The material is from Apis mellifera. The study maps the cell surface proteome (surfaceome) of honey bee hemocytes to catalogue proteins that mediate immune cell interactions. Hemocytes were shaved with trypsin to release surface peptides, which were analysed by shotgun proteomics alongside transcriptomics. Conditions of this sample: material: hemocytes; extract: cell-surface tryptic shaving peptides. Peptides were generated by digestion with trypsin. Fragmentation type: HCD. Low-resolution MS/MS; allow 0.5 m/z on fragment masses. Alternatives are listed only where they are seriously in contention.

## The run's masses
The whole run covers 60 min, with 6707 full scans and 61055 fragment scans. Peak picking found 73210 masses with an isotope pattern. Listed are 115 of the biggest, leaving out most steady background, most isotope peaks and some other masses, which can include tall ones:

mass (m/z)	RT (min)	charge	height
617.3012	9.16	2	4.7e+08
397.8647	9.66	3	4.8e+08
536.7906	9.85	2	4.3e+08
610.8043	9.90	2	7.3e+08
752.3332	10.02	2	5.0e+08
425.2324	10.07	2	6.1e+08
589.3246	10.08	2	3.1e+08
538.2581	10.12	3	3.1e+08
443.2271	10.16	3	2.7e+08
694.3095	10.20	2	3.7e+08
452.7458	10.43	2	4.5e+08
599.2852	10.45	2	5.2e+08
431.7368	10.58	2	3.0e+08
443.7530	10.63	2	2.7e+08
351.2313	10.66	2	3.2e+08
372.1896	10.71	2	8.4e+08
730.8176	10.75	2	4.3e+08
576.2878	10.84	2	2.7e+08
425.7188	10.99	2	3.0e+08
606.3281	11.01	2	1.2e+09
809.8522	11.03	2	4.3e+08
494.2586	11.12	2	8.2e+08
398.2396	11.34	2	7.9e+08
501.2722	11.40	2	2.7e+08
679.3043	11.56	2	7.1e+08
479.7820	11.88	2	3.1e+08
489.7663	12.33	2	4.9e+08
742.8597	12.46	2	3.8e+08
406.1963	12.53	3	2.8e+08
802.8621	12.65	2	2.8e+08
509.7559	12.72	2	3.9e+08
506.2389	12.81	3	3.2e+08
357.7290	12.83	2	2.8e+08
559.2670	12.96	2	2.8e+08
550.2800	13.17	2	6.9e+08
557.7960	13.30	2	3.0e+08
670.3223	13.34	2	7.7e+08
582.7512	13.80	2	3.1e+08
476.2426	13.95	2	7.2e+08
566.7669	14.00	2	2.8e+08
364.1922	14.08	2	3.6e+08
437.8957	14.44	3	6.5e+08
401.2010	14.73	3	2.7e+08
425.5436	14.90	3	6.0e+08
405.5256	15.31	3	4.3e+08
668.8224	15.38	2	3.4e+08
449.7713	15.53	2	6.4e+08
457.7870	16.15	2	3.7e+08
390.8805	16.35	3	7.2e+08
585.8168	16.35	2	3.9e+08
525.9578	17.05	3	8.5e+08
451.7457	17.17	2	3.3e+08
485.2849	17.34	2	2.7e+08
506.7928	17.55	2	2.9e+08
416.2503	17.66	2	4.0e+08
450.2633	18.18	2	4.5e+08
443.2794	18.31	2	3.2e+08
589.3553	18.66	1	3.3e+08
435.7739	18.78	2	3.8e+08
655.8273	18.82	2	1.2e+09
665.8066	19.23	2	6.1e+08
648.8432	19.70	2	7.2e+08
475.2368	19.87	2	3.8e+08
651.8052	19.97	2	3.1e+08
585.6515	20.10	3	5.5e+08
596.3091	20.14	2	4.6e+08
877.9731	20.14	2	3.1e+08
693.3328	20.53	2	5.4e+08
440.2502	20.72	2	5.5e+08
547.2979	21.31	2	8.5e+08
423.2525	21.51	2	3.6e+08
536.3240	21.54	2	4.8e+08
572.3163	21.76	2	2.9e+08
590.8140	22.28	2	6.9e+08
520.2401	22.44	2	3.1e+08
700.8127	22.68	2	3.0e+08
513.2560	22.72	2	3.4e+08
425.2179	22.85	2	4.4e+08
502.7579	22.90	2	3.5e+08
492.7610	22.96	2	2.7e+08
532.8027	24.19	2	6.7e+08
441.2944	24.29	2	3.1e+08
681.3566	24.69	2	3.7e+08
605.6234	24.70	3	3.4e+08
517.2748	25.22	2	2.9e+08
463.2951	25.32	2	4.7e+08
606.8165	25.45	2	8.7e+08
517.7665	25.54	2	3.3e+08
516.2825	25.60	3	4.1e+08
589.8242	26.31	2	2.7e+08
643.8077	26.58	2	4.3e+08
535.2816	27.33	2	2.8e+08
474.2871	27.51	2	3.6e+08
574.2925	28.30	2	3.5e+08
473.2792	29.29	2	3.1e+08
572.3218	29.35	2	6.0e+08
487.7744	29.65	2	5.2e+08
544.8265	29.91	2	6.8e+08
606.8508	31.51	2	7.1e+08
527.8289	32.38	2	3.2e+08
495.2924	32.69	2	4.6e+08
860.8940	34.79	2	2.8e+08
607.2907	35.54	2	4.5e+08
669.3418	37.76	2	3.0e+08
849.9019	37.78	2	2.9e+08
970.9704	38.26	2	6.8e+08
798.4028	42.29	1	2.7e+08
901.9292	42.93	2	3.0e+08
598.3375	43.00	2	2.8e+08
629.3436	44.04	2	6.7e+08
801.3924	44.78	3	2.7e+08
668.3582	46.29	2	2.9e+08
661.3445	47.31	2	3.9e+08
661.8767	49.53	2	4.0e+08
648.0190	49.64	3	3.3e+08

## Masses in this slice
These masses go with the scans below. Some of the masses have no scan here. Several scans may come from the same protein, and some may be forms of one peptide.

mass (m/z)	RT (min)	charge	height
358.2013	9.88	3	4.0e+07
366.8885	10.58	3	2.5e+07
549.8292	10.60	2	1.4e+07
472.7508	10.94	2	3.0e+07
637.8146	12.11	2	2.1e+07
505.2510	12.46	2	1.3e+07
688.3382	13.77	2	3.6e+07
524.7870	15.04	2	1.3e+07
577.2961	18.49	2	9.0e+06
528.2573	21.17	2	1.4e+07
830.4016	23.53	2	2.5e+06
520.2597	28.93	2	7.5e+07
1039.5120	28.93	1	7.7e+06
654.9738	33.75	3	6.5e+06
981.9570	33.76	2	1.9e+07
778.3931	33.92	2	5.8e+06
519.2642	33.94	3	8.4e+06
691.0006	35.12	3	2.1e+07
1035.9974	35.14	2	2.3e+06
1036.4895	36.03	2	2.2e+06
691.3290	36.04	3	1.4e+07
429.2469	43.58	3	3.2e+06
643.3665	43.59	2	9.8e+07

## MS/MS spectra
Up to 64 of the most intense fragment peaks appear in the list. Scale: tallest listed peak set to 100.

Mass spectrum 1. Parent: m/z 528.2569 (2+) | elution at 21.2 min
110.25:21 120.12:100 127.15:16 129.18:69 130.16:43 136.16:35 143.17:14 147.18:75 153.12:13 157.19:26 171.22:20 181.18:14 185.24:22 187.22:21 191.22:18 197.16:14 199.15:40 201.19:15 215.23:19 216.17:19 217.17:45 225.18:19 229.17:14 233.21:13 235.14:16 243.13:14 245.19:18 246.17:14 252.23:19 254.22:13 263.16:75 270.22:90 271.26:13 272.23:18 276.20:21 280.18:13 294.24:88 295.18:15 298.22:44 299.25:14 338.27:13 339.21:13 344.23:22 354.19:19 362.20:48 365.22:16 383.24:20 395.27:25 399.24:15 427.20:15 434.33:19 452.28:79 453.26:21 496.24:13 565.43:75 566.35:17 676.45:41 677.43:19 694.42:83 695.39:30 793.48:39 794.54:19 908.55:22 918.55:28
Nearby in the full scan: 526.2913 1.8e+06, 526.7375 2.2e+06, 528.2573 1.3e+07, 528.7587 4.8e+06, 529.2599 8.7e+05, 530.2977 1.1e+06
Labelled peaks: y1-H2O (129.18), y1 (147.18), a2 (235.14), b2-H2O (245.19), b2 (263.16), y2-H2O (276.20), y2 (294.24), b3-H2O (344.23), b3 (362.20), y3 (395.27), y4-H2O (434.33), y4 (452.28), y4 iso1 (453.26), y5 (565.43), y5 iso1 (566.35), y6 (694.42), y6 iso1 (695.39), y7 (793.48), y7 iso1 (794.54), y8 (908.55)
Call: M[Oxidation]DVELGTFK [0.99]

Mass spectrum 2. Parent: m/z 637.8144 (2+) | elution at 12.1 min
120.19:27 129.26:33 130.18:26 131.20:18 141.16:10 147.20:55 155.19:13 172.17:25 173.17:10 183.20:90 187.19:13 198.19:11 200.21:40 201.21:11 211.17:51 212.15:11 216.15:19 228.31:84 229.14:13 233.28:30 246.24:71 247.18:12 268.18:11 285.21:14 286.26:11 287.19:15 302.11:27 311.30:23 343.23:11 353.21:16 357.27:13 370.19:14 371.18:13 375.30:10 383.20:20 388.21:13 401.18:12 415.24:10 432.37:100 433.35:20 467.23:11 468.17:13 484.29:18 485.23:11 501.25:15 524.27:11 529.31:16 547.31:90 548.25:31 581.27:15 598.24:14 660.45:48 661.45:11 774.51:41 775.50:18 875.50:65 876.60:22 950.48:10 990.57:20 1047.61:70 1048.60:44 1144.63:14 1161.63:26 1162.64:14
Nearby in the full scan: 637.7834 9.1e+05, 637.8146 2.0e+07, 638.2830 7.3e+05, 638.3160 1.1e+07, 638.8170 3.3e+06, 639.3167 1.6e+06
Labelled peaks: y1-H2O (129.26), y1 (147.20), a2 (200.21), b2-NH3 (211.17), b2 (228.31), y2 (246.24), b3-NH3 (268.18), b3 (285.21), y3-H2O (357.27), y3 (375.30), b4-NH3 (383.20), y4 (432.37), y4 iso1 (433.35), b5-NH3 (484.29), b5 (501.25), y5-H2O (529.31), y5 (547.31), y5 iso1 (548.25), b6-NH3 (598.24), y6 (660.45), y6 iso1 (661.45), y7 (774.51), y7 iso1 (775.50), y8 (875.50), y8 iso1 (876.60), y9 (990.57), y10 (1047.61), y10 iso1 (1048.60), y11-NH3 (1144.63), y11 (1161.63), y11 iso1 (1162.64)
Call: LNGDTNIDGEVK [0.99]

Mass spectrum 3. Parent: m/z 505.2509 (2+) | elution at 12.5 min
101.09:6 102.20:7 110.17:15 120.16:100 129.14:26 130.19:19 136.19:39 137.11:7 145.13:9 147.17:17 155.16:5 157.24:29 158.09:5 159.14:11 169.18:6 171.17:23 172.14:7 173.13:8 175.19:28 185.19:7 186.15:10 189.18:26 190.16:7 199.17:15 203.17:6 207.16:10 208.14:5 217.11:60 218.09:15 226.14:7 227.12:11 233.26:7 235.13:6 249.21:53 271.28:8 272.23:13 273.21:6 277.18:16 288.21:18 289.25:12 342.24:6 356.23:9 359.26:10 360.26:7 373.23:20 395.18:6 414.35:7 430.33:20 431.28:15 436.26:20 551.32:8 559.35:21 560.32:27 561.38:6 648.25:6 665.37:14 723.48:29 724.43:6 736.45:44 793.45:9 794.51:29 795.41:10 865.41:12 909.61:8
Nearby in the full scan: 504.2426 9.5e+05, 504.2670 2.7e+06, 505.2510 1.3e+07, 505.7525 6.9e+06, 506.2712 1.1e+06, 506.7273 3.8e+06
Labelled peaks: imm. Y (136.19), y1-H2O (157.24), y1 (175.19), a2 (189.18), b2-H2O (199.17), b2 (217.11), y2 or b3 (288.21), y3-NH3 (342.24), y3 (359.26), y4 (430.33), y5 (559.35), y7 (793.45)
Call: TDAYEAAIR [0.99]

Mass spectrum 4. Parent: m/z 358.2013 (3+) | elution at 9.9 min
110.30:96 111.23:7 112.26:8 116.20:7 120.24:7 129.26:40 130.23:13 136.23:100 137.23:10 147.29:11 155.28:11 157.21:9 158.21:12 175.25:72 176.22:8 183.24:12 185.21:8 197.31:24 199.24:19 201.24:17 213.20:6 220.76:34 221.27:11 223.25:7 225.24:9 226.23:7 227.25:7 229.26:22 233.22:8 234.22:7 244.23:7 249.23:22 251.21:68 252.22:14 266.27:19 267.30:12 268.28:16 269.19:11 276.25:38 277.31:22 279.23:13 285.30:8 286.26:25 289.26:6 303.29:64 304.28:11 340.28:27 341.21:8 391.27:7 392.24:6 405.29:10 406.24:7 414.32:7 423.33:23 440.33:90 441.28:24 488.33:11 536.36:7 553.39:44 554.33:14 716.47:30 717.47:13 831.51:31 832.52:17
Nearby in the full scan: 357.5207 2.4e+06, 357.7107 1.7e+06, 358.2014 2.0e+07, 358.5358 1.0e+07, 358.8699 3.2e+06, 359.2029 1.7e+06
Labelled peaks: imm. H (110.30), imm. Y (136.23), y1-H2O (157.21), y1-NH3 (158.21), y1 (175.25), y4(3+) (185.21), y3(2+) (220.76), b2-NH3 (225.24), y2-H2O (285.30), y2-NH3 (286.26), y2 (303.29), b3-NH3 (340.28), y3-NH3 (423.33), y3 (440.33), y3 iso1 (441.28), y4-NH3 (536.36), y4 (553.39), y4 iso1 (554.33), y5 (716.47), y5 iso1 (717.47), y6 (831.51), y6 iso1 (832.52)
Call: KIDYLHQR [0.99]

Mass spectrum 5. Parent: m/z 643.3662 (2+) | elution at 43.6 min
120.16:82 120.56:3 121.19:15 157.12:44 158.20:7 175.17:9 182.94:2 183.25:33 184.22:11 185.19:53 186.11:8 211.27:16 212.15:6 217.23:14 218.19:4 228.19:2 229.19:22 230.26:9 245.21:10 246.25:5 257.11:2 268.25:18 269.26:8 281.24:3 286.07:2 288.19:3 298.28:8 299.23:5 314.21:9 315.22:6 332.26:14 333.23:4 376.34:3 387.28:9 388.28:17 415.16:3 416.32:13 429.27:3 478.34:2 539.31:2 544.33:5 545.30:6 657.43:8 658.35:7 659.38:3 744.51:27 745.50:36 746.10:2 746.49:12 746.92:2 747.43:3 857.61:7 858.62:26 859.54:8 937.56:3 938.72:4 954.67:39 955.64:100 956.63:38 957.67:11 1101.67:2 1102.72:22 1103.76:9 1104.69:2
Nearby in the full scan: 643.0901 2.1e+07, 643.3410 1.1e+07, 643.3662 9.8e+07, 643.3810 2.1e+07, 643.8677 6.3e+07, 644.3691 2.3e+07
Labelled peaks: imm. F (120.16), a2 (157.12), y1 (175.17), b2 (185.19), y2 (288.19), b3-H2O (314.21), b3 (332.26), y3 (416.32), b4 (429.27), y4 (544.33), y5 (657.43), y6 (744.51), y7 (857.61), y8-NH3 (937.56), y8 (954.67), y9 (1101.67)
Call: SPFPISLQQLR [0.99]

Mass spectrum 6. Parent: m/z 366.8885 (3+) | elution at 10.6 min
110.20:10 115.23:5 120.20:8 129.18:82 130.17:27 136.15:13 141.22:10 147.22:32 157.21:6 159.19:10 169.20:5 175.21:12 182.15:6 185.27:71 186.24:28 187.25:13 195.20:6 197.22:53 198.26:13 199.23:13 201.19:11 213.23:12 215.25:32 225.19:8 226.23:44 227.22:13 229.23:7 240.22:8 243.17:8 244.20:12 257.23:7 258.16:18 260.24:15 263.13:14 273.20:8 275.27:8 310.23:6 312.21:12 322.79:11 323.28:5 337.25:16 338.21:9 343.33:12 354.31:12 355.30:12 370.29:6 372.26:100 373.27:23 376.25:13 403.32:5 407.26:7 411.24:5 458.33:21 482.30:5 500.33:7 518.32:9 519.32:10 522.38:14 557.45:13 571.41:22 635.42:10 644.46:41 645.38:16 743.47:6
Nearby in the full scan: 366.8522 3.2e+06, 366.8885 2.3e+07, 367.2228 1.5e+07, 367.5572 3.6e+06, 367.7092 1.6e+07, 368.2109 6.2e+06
Labelled peaks: y1-H2O (129.18), y1 (147.22), a2 (215.25), b2-H2O (225.19), b2 (243.17), y2-H2O (257.23), y2 (275.27), y6(2+) (322.79), y3-H2O (354.31), y3 (372.26), y3 iso1 (373.27), y4-H2O (482.30), y4 (500.33), y5 (557.45), y6 (644.46), y6 iso1 (645.38), y7 (743.47)
Call: ELLVSGKPQK [0.99]

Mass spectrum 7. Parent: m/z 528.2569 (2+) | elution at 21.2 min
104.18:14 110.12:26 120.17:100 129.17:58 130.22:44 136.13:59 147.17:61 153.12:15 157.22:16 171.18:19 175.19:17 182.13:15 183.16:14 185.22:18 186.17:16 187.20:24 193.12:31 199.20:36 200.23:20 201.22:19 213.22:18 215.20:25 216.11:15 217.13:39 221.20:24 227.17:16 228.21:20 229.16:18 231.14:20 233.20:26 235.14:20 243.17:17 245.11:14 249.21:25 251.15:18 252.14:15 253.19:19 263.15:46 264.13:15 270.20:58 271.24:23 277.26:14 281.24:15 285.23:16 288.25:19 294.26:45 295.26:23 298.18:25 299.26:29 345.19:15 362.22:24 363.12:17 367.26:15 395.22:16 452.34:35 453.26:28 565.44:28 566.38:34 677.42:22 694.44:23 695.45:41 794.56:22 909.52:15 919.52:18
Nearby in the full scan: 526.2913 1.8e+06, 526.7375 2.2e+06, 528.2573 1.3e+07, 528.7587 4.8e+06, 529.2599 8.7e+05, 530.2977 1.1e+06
Same precursor as scan 1 and at about the same time. The peaks in common include scan 1's b2, b3, y1, y2, y3, y4, y5 and y6.
Labelled peaks: imm. F (120.17), y1-H2O (129.17), y1 (147.17), a2 (235.14), b2-H2O (245.11), b2 (263.15), y2-NH3 (277.26), y2 (294.26), b3 (362.22), y3 (395.22), y4 (452.34), y5 (565.44), y6-NH3 (677.42), y6 (694.44), b8 (909.52)
Call: M[Oxidation]DVELGTFK [0.99]

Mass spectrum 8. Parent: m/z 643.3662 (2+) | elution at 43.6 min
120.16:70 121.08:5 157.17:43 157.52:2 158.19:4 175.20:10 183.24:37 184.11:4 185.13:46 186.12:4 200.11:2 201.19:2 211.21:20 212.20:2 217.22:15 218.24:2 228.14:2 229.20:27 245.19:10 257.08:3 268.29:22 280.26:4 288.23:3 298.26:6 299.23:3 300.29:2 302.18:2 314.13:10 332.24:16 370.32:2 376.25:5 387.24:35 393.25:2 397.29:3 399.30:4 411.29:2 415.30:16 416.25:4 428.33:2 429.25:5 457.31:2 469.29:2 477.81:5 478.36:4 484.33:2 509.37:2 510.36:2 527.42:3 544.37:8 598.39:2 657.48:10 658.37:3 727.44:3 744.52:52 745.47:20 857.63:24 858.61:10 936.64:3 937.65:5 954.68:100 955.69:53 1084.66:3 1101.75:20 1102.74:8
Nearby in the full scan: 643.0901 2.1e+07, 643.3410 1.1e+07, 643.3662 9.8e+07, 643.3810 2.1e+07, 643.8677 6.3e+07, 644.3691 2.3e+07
Same precursor as scan 5 and at about the same time. Shared peaks include scan 5's y1, y2, y4, y5, y6, y7, y8 and y9.
Labelled peaks: imm. F (120.16), a2 (157.17), y1 (175.20), b2 (185.13), y2 (288.23), b3-H2O (314.13), b3 (332.24), y3-NH3 (399.30), b4-H2O (411.29), b4 (429.25), y4-NH3 (527.42), y4 (544.37), y5 (657.48), y5 iso1 (658.37), y6-NH3 (727.44), y6 (744.52), y6 iso1 (745.47), y7 (857.63), y7 iso1 (858.61), y8-H2O (936.64), y8-NH3 (937.65), y8 (954.68), y8 iso1 (955.69), y9-NH3 (1084.66), y9 (1101.75), y9 iso1 (1102.74)
Call: SPFPISLQQLR [0.99]

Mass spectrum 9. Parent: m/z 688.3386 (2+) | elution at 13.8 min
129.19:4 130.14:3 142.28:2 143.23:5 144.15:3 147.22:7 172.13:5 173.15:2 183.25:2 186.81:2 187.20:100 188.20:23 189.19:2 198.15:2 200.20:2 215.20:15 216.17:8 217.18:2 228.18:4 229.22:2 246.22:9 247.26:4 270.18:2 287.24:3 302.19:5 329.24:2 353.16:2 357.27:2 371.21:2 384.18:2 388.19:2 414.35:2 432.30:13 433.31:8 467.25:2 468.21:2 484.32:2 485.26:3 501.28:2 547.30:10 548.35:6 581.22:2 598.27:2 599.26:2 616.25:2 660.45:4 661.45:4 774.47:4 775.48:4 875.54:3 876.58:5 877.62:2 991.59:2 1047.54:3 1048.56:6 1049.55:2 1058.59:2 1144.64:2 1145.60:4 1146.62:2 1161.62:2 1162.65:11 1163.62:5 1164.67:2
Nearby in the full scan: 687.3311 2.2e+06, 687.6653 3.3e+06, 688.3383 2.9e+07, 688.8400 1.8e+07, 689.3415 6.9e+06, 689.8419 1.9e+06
Relative to scan 2, this peptide measures about 101.05 Da heavier. Recurring here: scan 2's y2, y4, y5, y6, y7, y8, y10 and y11. Shifted by that mass: that scan's b2 to 329.24 (b3 here).
Labelled peaks: y1-H2O (129.19), y1 (147.22), a2 (187.20), b2 (215.20), y2-H2O (228.18), y2 (246.22), b3 (329.24), y3-H2O (357.27), y4-H2O (414.35), y4 (432.30), b5-NH3 (484.32), b5 (501.28), y5 (547.30), y6 (660.45), y7 (774.47), y8 (875.54), y10 (1047.54), y11-NH3 (1144.64), y11 (1161.62)
Call: TLNGDTNIDGEVK [0.99]

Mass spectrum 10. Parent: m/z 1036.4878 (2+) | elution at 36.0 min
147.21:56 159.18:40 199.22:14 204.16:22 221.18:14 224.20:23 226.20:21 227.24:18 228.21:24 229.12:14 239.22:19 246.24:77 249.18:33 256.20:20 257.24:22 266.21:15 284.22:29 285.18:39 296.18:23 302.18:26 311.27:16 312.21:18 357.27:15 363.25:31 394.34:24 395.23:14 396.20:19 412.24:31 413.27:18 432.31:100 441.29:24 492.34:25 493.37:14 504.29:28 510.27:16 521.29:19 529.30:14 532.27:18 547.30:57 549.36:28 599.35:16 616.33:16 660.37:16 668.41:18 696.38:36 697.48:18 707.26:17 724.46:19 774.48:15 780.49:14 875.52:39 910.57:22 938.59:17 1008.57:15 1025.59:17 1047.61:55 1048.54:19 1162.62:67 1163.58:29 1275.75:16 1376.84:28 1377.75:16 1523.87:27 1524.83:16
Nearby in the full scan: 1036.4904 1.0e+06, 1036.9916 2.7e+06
Against scan 9, this peptide measures about 696.30 Da heavier. Recurring here: that scan's y1, y2, y4, y5, y6, y7, y8 and y10. Moved by the same mass: scan 9's b3 to 1025.59 (b8 here).
Labelled peaks: y1 (147.21), y2-H2O (228.21), y2 (246.24), a2 (256.20), b2-H2O (266.21), b2 (284.22), y3-H2O (357.27), b3-H2O (394.34), b3 (412.24), y4 (432.31), a4 (521.29), y5-H2O (529.30), b4-NH3 (532.27), y5 (547.30), b4 (549.36), b10(2+) (599.35), y6 (660.37), a5 (668.41), b5 (696.38), b5 iso1 (697.48), y7 (774.48), b6-NH3 (780.49), y8 (875.52), b7 (910.57), b8-NH3 (1008.57), b8 (1025.59), y10 (1047.61), y10 iso1 (1048.54), y11 (1162.62), y11 iso1 (1163.58), y12 (1275.75), y13 (1376.84), y13 iso1 (1377.75), y14 (1523.87), y14 iso1 (1524.83)
Call: WPQHFTLN[Deamidated]GDTNIDGEVK [0.99]

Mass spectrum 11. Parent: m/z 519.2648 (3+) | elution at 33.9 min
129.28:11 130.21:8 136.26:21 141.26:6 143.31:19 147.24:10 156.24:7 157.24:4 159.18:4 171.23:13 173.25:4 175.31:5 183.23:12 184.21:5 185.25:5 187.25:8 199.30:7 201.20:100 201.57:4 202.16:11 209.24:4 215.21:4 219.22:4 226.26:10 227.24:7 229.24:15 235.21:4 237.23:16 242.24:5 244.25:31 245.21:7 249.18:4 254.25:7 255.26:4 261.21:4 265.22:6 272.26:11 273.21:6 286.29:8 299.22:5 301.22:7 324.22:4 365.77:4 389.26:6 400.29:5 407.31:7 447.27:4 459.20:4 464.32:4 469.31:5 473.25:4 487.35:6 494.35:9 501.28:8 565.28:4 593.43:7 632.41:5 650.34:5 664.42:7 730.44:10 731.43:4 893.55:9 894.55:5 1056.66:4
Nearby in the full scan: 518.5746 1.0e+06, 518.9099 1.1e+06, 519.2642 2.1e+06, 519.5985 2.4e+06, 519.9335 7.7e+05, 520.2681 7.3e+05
Labelled peaks: y1-H2O (129.28), imm. Y (136.26), y1 (147.24), a2 (201.20), y2-H2O (226.26), b2 (229.24), y2 (244.25), b3 (286.29), y6(2+) (365.77), y3 (407.31), y7(2+) (447.27), y4 (494.35), y5 (593.43), y11(2+) (664.42), y6 (730.44), y6 iso1 (731.43), y7 (893.55), y7 iso1 (894.55), y8 (1056.66)
Call: DLGLTYYHVSYPK [0.99]

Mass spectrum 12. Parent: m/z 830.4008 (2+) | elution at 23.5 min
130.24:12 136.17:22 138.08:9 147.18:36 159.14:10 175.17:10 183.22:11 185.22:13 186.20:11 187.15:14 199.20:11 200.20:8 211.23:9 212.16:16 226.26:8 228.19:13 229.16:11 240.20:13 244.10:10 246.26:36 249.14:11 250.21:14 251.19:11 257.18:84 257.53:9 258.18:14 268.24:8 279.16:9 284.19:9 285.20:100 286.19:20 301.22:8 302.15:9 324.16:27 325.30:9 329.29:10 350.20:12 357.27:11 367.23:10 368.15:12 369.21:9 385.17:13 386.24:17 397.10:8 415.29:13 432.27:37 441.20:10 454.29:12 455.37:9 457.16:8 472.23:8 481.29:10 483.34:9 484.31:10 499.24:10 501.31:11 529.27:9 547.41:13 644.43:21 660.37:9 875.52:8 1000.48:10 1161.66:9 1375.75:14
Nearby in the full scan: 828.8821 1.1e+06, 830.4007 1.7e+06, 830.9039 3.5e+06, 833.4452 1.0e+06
Compared with scan 9, this peptide measures about 284.12 Da heavier. Recurring here: scan 9's y1, y2, y4, y5, y6, y8 and y11. Shifted by that mass: scan 9's b2 to 499.24 (b4 here).
Labelled peaks: y1 (147.18), y2-H2O (228.19), y2 (246.26), a2 (257.18), b2 (285.20), y3-H2O (357.27), b3-H2O (368.15), b3 (386.24), y4-NH3 (415.29), y4 (432.27), b4-H2O (481.29), b4 (499.24), y5 (547.41), y6 (660.37), y8 (875.52), b9 (1000.48), y11 (1161.66), y13 (1375.75)
Call: HFTLNGDTNIDGEVK [0.99]

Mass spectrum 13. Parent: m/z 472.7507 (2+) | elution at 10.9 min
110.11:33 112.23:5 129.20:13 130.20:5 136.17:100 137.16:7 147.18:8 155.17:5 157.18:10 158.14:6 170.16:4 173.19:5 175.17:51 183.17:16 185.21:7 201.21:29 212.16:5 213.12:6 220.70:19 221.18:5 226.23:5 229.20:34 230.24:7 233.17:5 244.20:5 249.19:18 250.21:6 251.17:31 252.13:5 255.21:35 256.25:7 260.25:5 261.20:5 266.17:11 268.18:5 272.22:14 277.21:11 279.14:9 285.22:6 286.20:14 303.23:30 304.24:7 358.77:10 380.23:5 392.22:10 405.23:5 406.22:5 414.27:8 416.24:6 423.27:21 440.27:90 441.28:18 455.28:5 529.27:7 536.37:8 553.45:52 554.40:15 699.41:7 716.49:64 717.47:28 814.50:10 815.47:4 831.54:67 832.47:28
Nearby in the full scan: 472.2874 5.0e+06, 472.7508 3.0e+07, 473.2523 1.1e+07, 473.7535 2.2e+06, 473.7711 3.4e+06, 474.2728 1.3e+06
Against scan 4, this peptide measures about 128.10 Da lighter. Shared peaks include scan 4's y1, y2, y3, y4, y5 and y6.
Labelled peaks: imm. H (110.11), imm. Y (136.17), y1-H2O (157.18), y1 (175.17), a2 (201.21), b2 (229.20), y4(2+) (277.21), y2-H2O (285.22), y2-NH3 (286.20), y2 (303.23), y5(2+) (358.77), b3 (392.22), y6(2+) (416.24), y3-NH3 (423.27), y3 (440.27), y3 iso1 (441.28), y4-NH3 (536.37), y4 (553.45), y4 iso1 (554.40), y5-NH3 (699.41), y5 (716.49), y5 iso1 (717.47), y6-NH3 (814.50), y6-NH3 iso1 (815.47), y6 (831.54), y6 iso1 (832.47)
Call: IDYLHQR [0.99]

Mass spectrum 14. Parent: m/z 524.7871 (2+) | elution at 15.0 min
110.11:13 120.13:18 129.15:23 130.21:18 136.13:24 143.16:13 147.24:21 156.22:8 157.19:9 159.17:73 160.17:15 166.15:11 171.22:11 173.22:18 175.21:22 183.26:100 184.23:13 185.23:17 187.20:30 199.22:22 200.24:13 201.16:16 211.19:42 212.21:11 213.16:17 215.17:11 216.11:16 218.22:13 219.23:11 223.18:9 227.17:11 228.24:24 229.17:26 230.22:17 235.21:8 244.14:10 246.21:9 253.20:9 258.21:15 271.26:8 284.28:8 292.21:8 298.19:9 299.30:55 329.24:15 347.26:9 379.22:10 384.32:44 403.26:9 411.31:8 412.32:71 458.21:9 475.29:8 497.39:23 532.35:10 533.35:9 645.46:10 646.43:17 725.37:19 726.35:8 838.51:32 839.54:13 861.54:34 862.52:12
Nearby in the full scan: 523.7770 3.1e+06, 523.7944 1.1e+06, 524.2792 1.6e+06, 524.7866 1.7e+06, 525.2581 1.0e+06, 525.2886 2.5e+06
Labelled peaks: y1-H2O (129.15), imm. Y (136.13), y1 (147.24), a2 (183.26), y2-NH3 (201.16), b2 (211.19), y2 (218.22), y3-H2O (329.24), y3 (347.26), b4 (411.31), y4 (475.29), y6 (725.37), y6 iso1 (726.35), y7 (838.51), y7 iso1 (839.54)
Call: PIISYQEAK [0.99]

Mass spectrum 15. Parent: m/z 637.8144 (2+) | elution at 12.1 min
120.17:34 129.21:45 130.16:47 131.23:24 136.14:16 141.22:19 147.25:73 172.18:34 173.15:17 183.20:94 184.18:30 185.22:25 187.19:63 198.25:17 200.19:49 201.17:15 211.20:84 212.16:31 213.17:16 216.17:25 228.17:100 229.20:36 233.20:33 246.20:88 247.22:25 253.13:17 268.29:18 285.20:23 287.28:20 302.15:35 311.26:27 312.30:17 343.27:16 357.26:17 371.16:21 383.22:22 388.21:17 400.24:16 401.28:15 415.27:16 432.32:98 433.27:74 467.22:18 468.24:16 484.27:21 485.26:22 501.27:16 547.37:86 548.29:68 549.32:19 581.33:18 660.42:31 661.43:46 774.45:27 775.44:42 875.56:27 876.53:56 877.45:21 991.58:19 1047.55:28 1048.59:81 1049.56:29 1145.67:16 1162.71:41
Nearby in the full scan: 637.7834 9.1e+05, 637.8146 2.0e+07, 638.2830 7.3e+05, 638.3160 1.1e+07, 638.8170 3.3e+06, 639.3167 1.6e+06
Same precursor as scan 2 and at about the same time. Recurring here: that scan's y1, y2, y4, y5, y6, y7, y8 and y10.
Labelled peaks: y1-H2O (129.21), y1 (147.25), a2 (200.19), b2-NH3 (211.20), b2 (228.17), y2 (246.20), b3-NH3 (268.29), b3 (285.20), y3-H2O (357.26), b4-NH3 (383.22), b4 (400.24), y4-NH3 (415.27), y4 (432.32), b5-NH3 (484.27), b5 (501.27), y5 (547.37), y11(2+) (581.33), y6 (660.42), y7 (774.45), y8 (875.56), y10 (1047.55)
Call: LNGDTNIDGEVK [0.99]

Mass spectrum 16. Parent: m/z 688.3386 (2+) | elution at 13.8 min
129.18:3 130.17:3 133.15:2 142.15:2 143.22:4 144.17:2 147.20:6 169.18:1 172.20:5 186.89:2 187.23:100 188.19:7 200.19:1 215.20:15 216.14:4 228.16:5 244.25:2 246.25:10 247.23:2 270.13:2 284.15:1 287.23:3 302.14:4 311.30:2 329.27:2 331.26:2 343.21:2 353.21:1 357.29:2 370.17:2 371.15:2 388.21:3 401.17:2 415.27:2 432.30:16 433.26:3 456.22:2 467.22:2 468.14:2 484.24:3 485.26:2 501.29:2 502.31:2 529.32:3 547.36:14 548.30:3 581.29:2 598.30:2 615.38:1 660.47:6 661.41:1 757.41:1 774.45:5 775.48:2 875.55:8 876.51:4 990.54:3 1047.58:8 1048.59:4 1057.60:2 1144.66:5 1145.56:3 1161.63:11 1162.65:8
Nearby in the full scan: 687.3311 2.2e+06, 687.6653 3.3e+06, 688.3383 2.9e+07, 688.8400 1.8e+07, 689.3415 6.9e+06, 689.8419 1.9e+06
Same precursor as scan 9 and at about the same time. Shared peaks include that scan's y2, y4, y5, y6, y7, y8, y10 and y11.
Labelled peaks: y1-H2O (129.18), y1 (147.20), a2 (187.23), b2 (215.20), y2-H2O (228.16), y2 (246.25), b3-H2O (311.30), b3 (329.27), y4 (432.30), y4 iso1 (433.26), b5-NH3 (484.24), b5 (501.29), y5-H2O (529.32), y5 (547.36), y5 iso1 (548.30), y11(2+) (581.29), y6 (660.47), y6 iso1 (661.41), y7 (774.45), y7 iso1 (775.48), y8 (875.55), y8 iso1 (876.51), y9 (990.54), y10 (1047.58), y10 iso1 (1048.59), y11-NH3 (1144.66), y11-NH3 iso1 (1145.56), y11 (1161.63), y11 iso1 (1162.65)
Call: TLNGDTNIDGEVK [0.99]

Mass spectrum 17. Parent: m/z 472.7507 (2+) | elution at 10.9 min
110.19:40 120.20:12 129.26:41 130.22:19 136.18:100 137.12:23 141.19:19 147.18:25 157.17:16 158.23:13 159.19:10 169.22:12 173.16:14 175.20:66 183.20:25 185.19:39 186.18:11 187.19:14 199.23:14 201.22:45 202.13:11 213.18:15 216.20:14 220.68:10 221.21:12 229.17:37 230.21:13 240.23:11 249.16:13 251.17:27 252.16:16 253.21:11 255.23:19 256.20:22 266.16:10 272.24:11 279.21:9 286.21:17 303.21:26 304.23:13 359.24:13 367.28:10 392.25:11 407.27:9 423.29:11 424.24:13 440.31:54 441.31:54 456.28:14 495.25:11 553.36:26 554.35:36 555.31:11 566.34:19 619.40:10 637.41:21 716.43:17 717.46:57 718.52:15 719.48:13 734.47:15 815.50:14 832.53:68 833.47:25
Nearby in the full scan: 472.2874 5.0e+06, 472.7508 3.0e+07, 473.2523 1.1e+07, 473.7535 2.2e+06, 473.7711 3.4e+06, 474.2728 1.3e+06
The same precursor as scan 13 and at about the same time. Shared peaks include that scan's b2, b3, y1, y2, y3, y4 and y5.
Labelled peaks: imm. H (110.19), imm. Y (136.18), y1-H2O (157.17), y1 (175.20), a2 (201.22), b2 (229.17), y2-NH3 (286.21), y2 (303.21), b3 (392.25), y3-NH3 (423.29), y3 (440.31), y4 (553.36), y5 (716.43)
Call: IDYLHQR [0.95]

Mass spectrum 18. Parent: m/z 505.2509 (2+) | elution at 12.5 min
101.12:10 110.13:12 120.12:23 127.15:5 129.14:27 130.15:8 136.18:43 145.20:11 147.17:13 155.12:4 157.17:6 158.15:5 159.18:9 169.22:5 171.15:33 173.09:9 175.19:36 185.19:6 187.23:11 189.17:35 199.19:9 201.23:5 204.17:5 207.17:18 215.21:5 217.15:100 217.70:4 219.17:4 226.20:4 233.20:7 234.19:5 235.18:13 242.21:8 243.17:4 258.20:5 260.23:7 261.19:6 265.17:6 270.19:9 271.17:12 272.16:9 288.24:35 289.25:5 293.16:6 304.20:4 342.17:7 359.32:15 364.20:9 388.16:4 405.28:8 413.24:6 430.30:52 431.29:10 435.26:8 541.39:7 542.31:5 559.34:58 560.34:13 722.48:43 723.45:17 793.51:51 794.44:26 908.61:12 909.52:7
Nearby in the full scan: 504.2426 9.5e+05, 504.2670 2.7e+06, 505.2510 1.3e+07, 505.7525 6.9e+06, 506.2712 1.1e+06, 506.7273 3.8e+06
Same precursor as scan 3 and at about the same time. The peaks in common include that scan's b2, y1, y3, y4, y5 and y7.
Labelled peaks: imm. Y (136.18), y1-H2O (157.17), y1 (175.19), a2 (189.17), b2-H2O (199.19), b2 (217.15), a3 (260.23), b3-H2O (270.19), y2 or b3 (288.24), y3 (359.32), y4-NH3 (413.24), y4 (430.30), y4 iso1 (431.29), y5-H2O (541.39), y5 (559.34), y5 iso1 (560.34), y6 (722.48), y6 iso1 (723.45), y7 (793.51), y7 iso1 (794.44), y8 (908.61), y8 iso1 (909.52)
Call: TDAYEAAIR [0.99]

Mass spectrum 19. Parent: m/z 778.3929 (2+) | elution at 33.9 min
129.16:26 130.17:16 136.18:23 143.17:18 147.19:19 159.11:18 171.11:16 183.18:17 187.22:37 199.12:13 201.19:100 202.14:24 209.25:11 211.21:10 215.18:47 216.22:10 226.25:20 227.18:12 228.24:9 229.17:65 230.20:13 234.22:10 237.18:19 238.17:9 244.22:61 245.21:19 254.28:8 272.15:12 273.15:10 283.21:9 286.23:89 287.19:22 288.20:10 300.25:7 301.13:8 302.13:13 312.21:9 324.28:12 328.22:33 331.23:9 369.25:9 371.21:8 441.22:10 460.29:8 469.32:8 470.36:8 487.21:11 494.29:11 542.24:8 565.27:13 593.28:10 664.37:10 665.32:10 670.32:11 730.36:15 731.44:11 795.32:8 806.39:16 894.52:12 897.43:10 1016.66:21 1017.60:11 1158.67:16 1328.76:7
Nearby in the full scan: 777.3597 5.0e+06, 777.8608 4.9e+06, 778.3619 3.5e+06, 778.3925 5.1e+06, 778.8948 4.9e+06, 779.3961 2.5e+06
Same neutral mass as scan 11, in a different charge state and at about the same time. Shared peaks include scan 11's b2, b3, y1, y2, y4, y5, y6 and y11(2+).
Labelled peaks: y1-H2O (129.16), imm. Y (136.18), y1 (147.19), a2 (201.19), b2-H2O (211.21), y2-H2O (226.25), b2 (229.17), y2 (244.22), b3 (286.23), a4 (371.21), y4 (494.29), y5 (593.28), y11(2+) (664.37), y6 (730.36)
Call: DLGLTYYHVSYPK [0.99]

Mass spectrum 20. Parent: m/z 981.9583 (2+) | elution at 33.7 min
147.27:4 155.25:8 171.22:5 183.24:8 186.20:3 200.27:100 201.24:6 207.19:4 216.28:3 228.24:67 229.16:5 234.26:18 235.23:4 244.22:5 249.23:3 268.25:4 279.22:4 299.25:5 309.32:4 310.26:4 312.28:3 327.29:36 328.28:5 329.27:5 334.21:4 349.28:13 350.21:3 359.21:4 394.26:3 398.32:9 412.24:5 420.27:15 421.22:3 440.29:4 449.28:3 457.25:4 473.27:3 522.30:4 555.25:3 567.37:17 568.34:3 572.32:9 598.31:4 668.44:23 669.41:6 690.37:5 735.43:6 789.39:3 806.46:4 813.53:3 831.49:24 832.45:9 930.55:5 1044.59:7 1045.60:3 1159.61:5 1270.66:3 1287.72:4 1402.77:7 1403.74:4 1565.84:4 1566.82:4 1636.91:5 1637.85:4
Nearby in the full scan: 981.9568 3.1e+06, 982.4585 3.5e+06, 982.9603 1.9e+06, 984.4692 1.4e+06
Labelled peaks: y1 (147.27), a2 (200.27), y2-H2O (216.28), b2 (228.24), y2 (234.26), a3 (299.25), b3-H2O (309.32), b3-NH3 (310.26), b3 (327.29), y3 (349.28), y3 iso1 (350.21), b4 (398.32), y4 (420.27), y4 iso1 (421.22), y5 (567.37), y5 iso1 (568.34), y6 (668.44), y6 iso1 (669.41), y7-H2O (813.53), y7 (831.49), y7 iso1 (832.45), y8 (930.55), y9 (1044.59), y9 iso1 (1045.60), y10 (1159.61), y11-NH3 (1270.66), y11 (1287.72), y12 (1402.77), y12 iso1 (1403.74), y13 (1565.84), y13 iso1 (1566.82), y14 (1636.91), y14 iso1 (1637.85)
Call: NIVAYDQDNVYTFADSK [0.99]

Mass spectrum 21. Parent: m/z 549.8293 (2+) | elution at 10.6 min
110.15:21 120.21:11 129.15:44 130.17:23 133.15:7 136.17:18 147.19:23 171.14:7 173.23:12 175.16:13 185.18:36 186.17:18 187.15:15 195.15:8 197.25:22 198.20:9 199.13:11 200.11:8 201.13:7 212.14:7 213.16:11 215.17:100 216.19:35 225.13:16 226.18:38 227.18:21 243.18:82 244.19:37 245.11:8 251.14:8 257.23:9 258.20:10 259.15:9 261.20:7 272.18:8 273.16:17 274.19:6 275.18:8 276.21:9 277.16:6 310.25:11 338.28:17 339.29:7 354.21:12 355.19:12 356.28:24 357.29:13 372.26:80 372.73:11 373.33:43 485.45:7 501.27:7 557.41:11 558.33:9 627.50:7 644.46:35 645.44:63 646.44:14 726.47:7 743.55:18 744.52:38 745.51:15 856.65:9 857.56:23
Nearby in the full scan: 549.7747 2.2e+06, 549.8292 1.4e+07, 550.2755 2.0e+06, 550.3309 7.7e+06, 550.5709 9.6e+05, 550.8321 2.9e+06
The same neutral mass as scan 6, in a different charge state and at about the same time. Shared peaks include scan 6's b2, y1, y2, y3, y5, y6 and y7.
Labelled peaks: y1-H2O (129.15), y1 (147.19), a2 (215.17), b2-H2O (225.13), b2 (243.18), y2-H2O (257.23), y2-NH3 (258.20), y2 (275.18), b3-H2O (338.28), y3-H2O (354.21), b3 (356.28), y3 (372.26), y9(2+) (485.45), y5 (557.41), y6-NH3 (627.50), y6 (644.46), y7-NH3 (726.47), y7 (743.55), y8 (856.65)
Call: ELLVSGKPQK [0.99]

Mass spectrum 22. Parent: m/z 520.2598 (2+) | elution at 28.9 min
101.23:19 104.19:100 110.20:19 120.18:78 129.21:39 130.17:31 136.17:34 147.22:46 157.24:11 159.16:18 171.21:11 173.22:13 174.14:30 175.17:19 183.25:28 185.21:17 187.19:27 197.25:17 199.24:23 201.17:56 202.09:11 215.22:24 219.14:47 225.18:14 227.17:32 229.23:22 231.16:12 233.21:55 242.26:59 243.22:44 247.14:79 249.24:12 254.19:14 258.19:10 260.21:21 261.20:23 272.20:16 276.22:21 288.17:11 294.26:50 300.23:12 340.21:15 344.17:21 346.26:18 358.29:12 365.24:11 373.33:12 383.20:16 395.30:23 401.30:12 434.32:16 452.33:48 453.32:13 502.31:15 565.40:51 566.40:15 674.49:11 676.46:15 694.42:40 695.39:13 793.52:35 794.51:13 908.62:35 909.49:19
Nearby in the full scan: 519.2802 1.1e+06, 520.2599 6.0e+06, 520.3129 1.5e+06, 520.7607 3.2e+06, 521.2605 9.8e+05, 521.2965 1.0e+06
Relative to scan 1, the neutral mass is about 15.99 Da lighter. Recurring here: scan 1's y1, y2, y3, y4, y5, y6, y7 and y8. Shifted by that mass: that scan's b2 to 247.14, b3 to 346.26.
Labelled peaks: imm. F (120.18), y1-H2O (129.21), y1 (147.22), a2 (219.14), b2-H2O (229.23), b2 (247.14), y2-H2O (276.22), y2 (294.26), b3 (346.26), y3 (395.30), y4-H2O (434.32), y4 (452.33), y4 iso1 (453.32), y5 (565.40), y5 iso1 (566.40), y6-H2O (676.46), y6 (694.42), y6 iso1 (695.39), y7 (793.52), y7 iso1 (794.51), y8 (908.62), y8 iso1 (909.49)
Call: MDVELGTFK [0.99]

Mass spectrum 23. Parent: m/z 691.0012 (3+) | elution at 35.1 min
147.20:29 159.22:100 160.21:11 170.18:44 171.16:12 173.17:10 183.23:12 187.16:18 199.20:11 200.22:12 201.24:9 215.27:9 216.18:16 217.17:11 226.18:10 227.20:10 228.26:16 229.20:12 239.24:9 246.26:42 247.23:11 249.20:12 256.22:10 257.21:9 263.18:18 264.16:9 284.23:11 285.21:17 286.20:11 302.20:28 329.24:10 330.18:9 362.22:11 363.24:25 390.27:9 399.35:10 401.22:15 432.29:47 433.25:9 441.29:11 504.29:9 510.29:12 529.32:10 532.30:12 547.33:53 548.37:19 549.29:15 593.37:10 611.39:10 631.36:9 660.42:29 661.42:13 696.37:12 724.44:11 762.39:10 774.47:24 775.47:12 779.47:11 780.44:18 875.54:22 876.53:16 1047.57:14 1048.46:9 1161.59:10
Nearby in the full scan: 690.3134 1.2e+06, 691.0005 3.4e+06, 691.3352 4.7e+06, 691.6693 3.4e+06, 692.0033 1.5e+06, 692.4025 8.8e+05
Compared with scan 10, the neutral mass is about 0.98 Da lighter. Recurring here: that scan's y1, y2, y4, y5, y6, y7, y8 and y10.
Labelled peaks: y1 (147.20), imm. W (159.22), y2-H2O (228.26), y2 (246.26), a2 (256.22), b2 (284.23), b6(2+) (399.35), y4 (432.29), y4 iso1 (433.25), y5-H2O (529.32), b4-NH3 or b9-H2O(2+) (532.30), y5 (547.33), y5 iso1 (548.37), y6 (660.42), y6 iso1 (661.42), b5 (696.37), y7 (774.47), y7 iso1 (775.47), b6-H2O (779.47), b6-NH3 (780.44), y8 (875.54), y8 iso1 (876.53), y10 (1047.57), y10 iso1 (1048.46), y11 (1161.59)
Call: WPQHFTLNGDTNIDGEVK [0.99]

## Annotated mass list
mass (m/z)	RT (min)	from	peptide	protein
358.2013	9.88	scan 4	KIDYLHQR	Apolipophorins (A0A7M7SQ18)
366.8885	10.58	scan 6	ELLVSGKPQK	Apolipophorins (A0A7M7SQ18)
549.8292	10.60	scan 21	ELLVSGKPQK	Apolipophorins (A0A7M7SQ18)
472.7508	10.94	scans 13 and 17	IDYLHQR	Apolipophorins (A0A7M7SQ18)
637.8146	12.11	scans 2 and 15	LNGDTNIDGEVK	Apolipophorins (A0A7M7SQ18)
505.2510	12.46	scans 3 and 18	TDAYEAAIR	Apolipophorins (A0A7M7SQ18)
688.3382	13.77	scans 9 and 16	TLNGDTNIDGEVK	Apolipophorins (A0A7M7SQ18)
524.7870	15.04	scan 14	PIISYQEAK	Apolipophorins (A0A7M7SQ18)
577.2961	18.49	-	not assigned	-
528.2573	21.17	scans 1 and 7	M[Oxidation]DVELGTFK	Apolipophorins (A0A7M7SQ18)
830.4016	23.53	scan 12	HFTLNGDTNIDGEVK	Apolipophorins (A0A7M7SQ18)
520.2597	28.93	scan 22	MDVELGTFK	Apolipophorins (A0A7M7SQ18)
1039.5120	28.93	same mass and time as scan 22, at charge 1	MDVELGTFK	Apolipophorins (A0A7M7SQ18)
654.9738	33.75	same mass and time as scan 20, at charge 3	NIVAYDQDNVYTFADSK	Apolipophorins (A0A7M7SQ18)
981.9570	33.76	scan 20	NIVAYDQDNVYTFADSK	Apolipophorins (A0A7M7SQ18)
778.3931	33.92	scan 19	DLGLTYYHVSYPK	Apolipophorins (A0A7M7SQ18)
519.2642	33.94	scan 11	DLGLTYYHVSYPK	Apolipophorins (A0A7M7SQ18)
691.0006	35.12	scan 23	WPQHFTLNGDTNIDGEVK	Apolipophorins (A0A7M7SQ18)
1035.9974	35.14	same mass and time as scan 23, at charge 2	WPQHFTLNGDTNIDGEVK	Apolipophorins (A0A7M7SQ18)
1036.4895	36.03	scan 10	WPQHFTLN[Deamidated]GDTNIDGEVK	Apolipophorins (A0A7M7SQ18)
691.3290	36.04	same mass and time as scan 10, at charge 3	WPQHFTLN[Deamidated]GDTNIDGEVK	Apolipophorins (A0A7M7SQ18)
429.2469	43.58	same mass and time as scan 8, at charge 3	SPFPISLQQLR	Apolipophorins (A0A7M7SQ18)
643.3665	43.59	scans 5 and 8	SPFPISLQQLR	Apolipophorins (A0A7M7SQ18)

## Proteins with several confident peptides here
- Scans 1, 2, 3, 4, 5, 6, 7, 8, 9, 10, 11, 12, 13, 14, 15, 16, 17, 18, 19, 20, 21, 22 and 23: 13 peptides of Apolipophorins (LOC408961, A0A7M7SQ18). These scans cover residues 3131-3148, 3157-3165, 3172-3188, 3190-3198, 3220-3230 and 3240-3279 of its 3382 residues.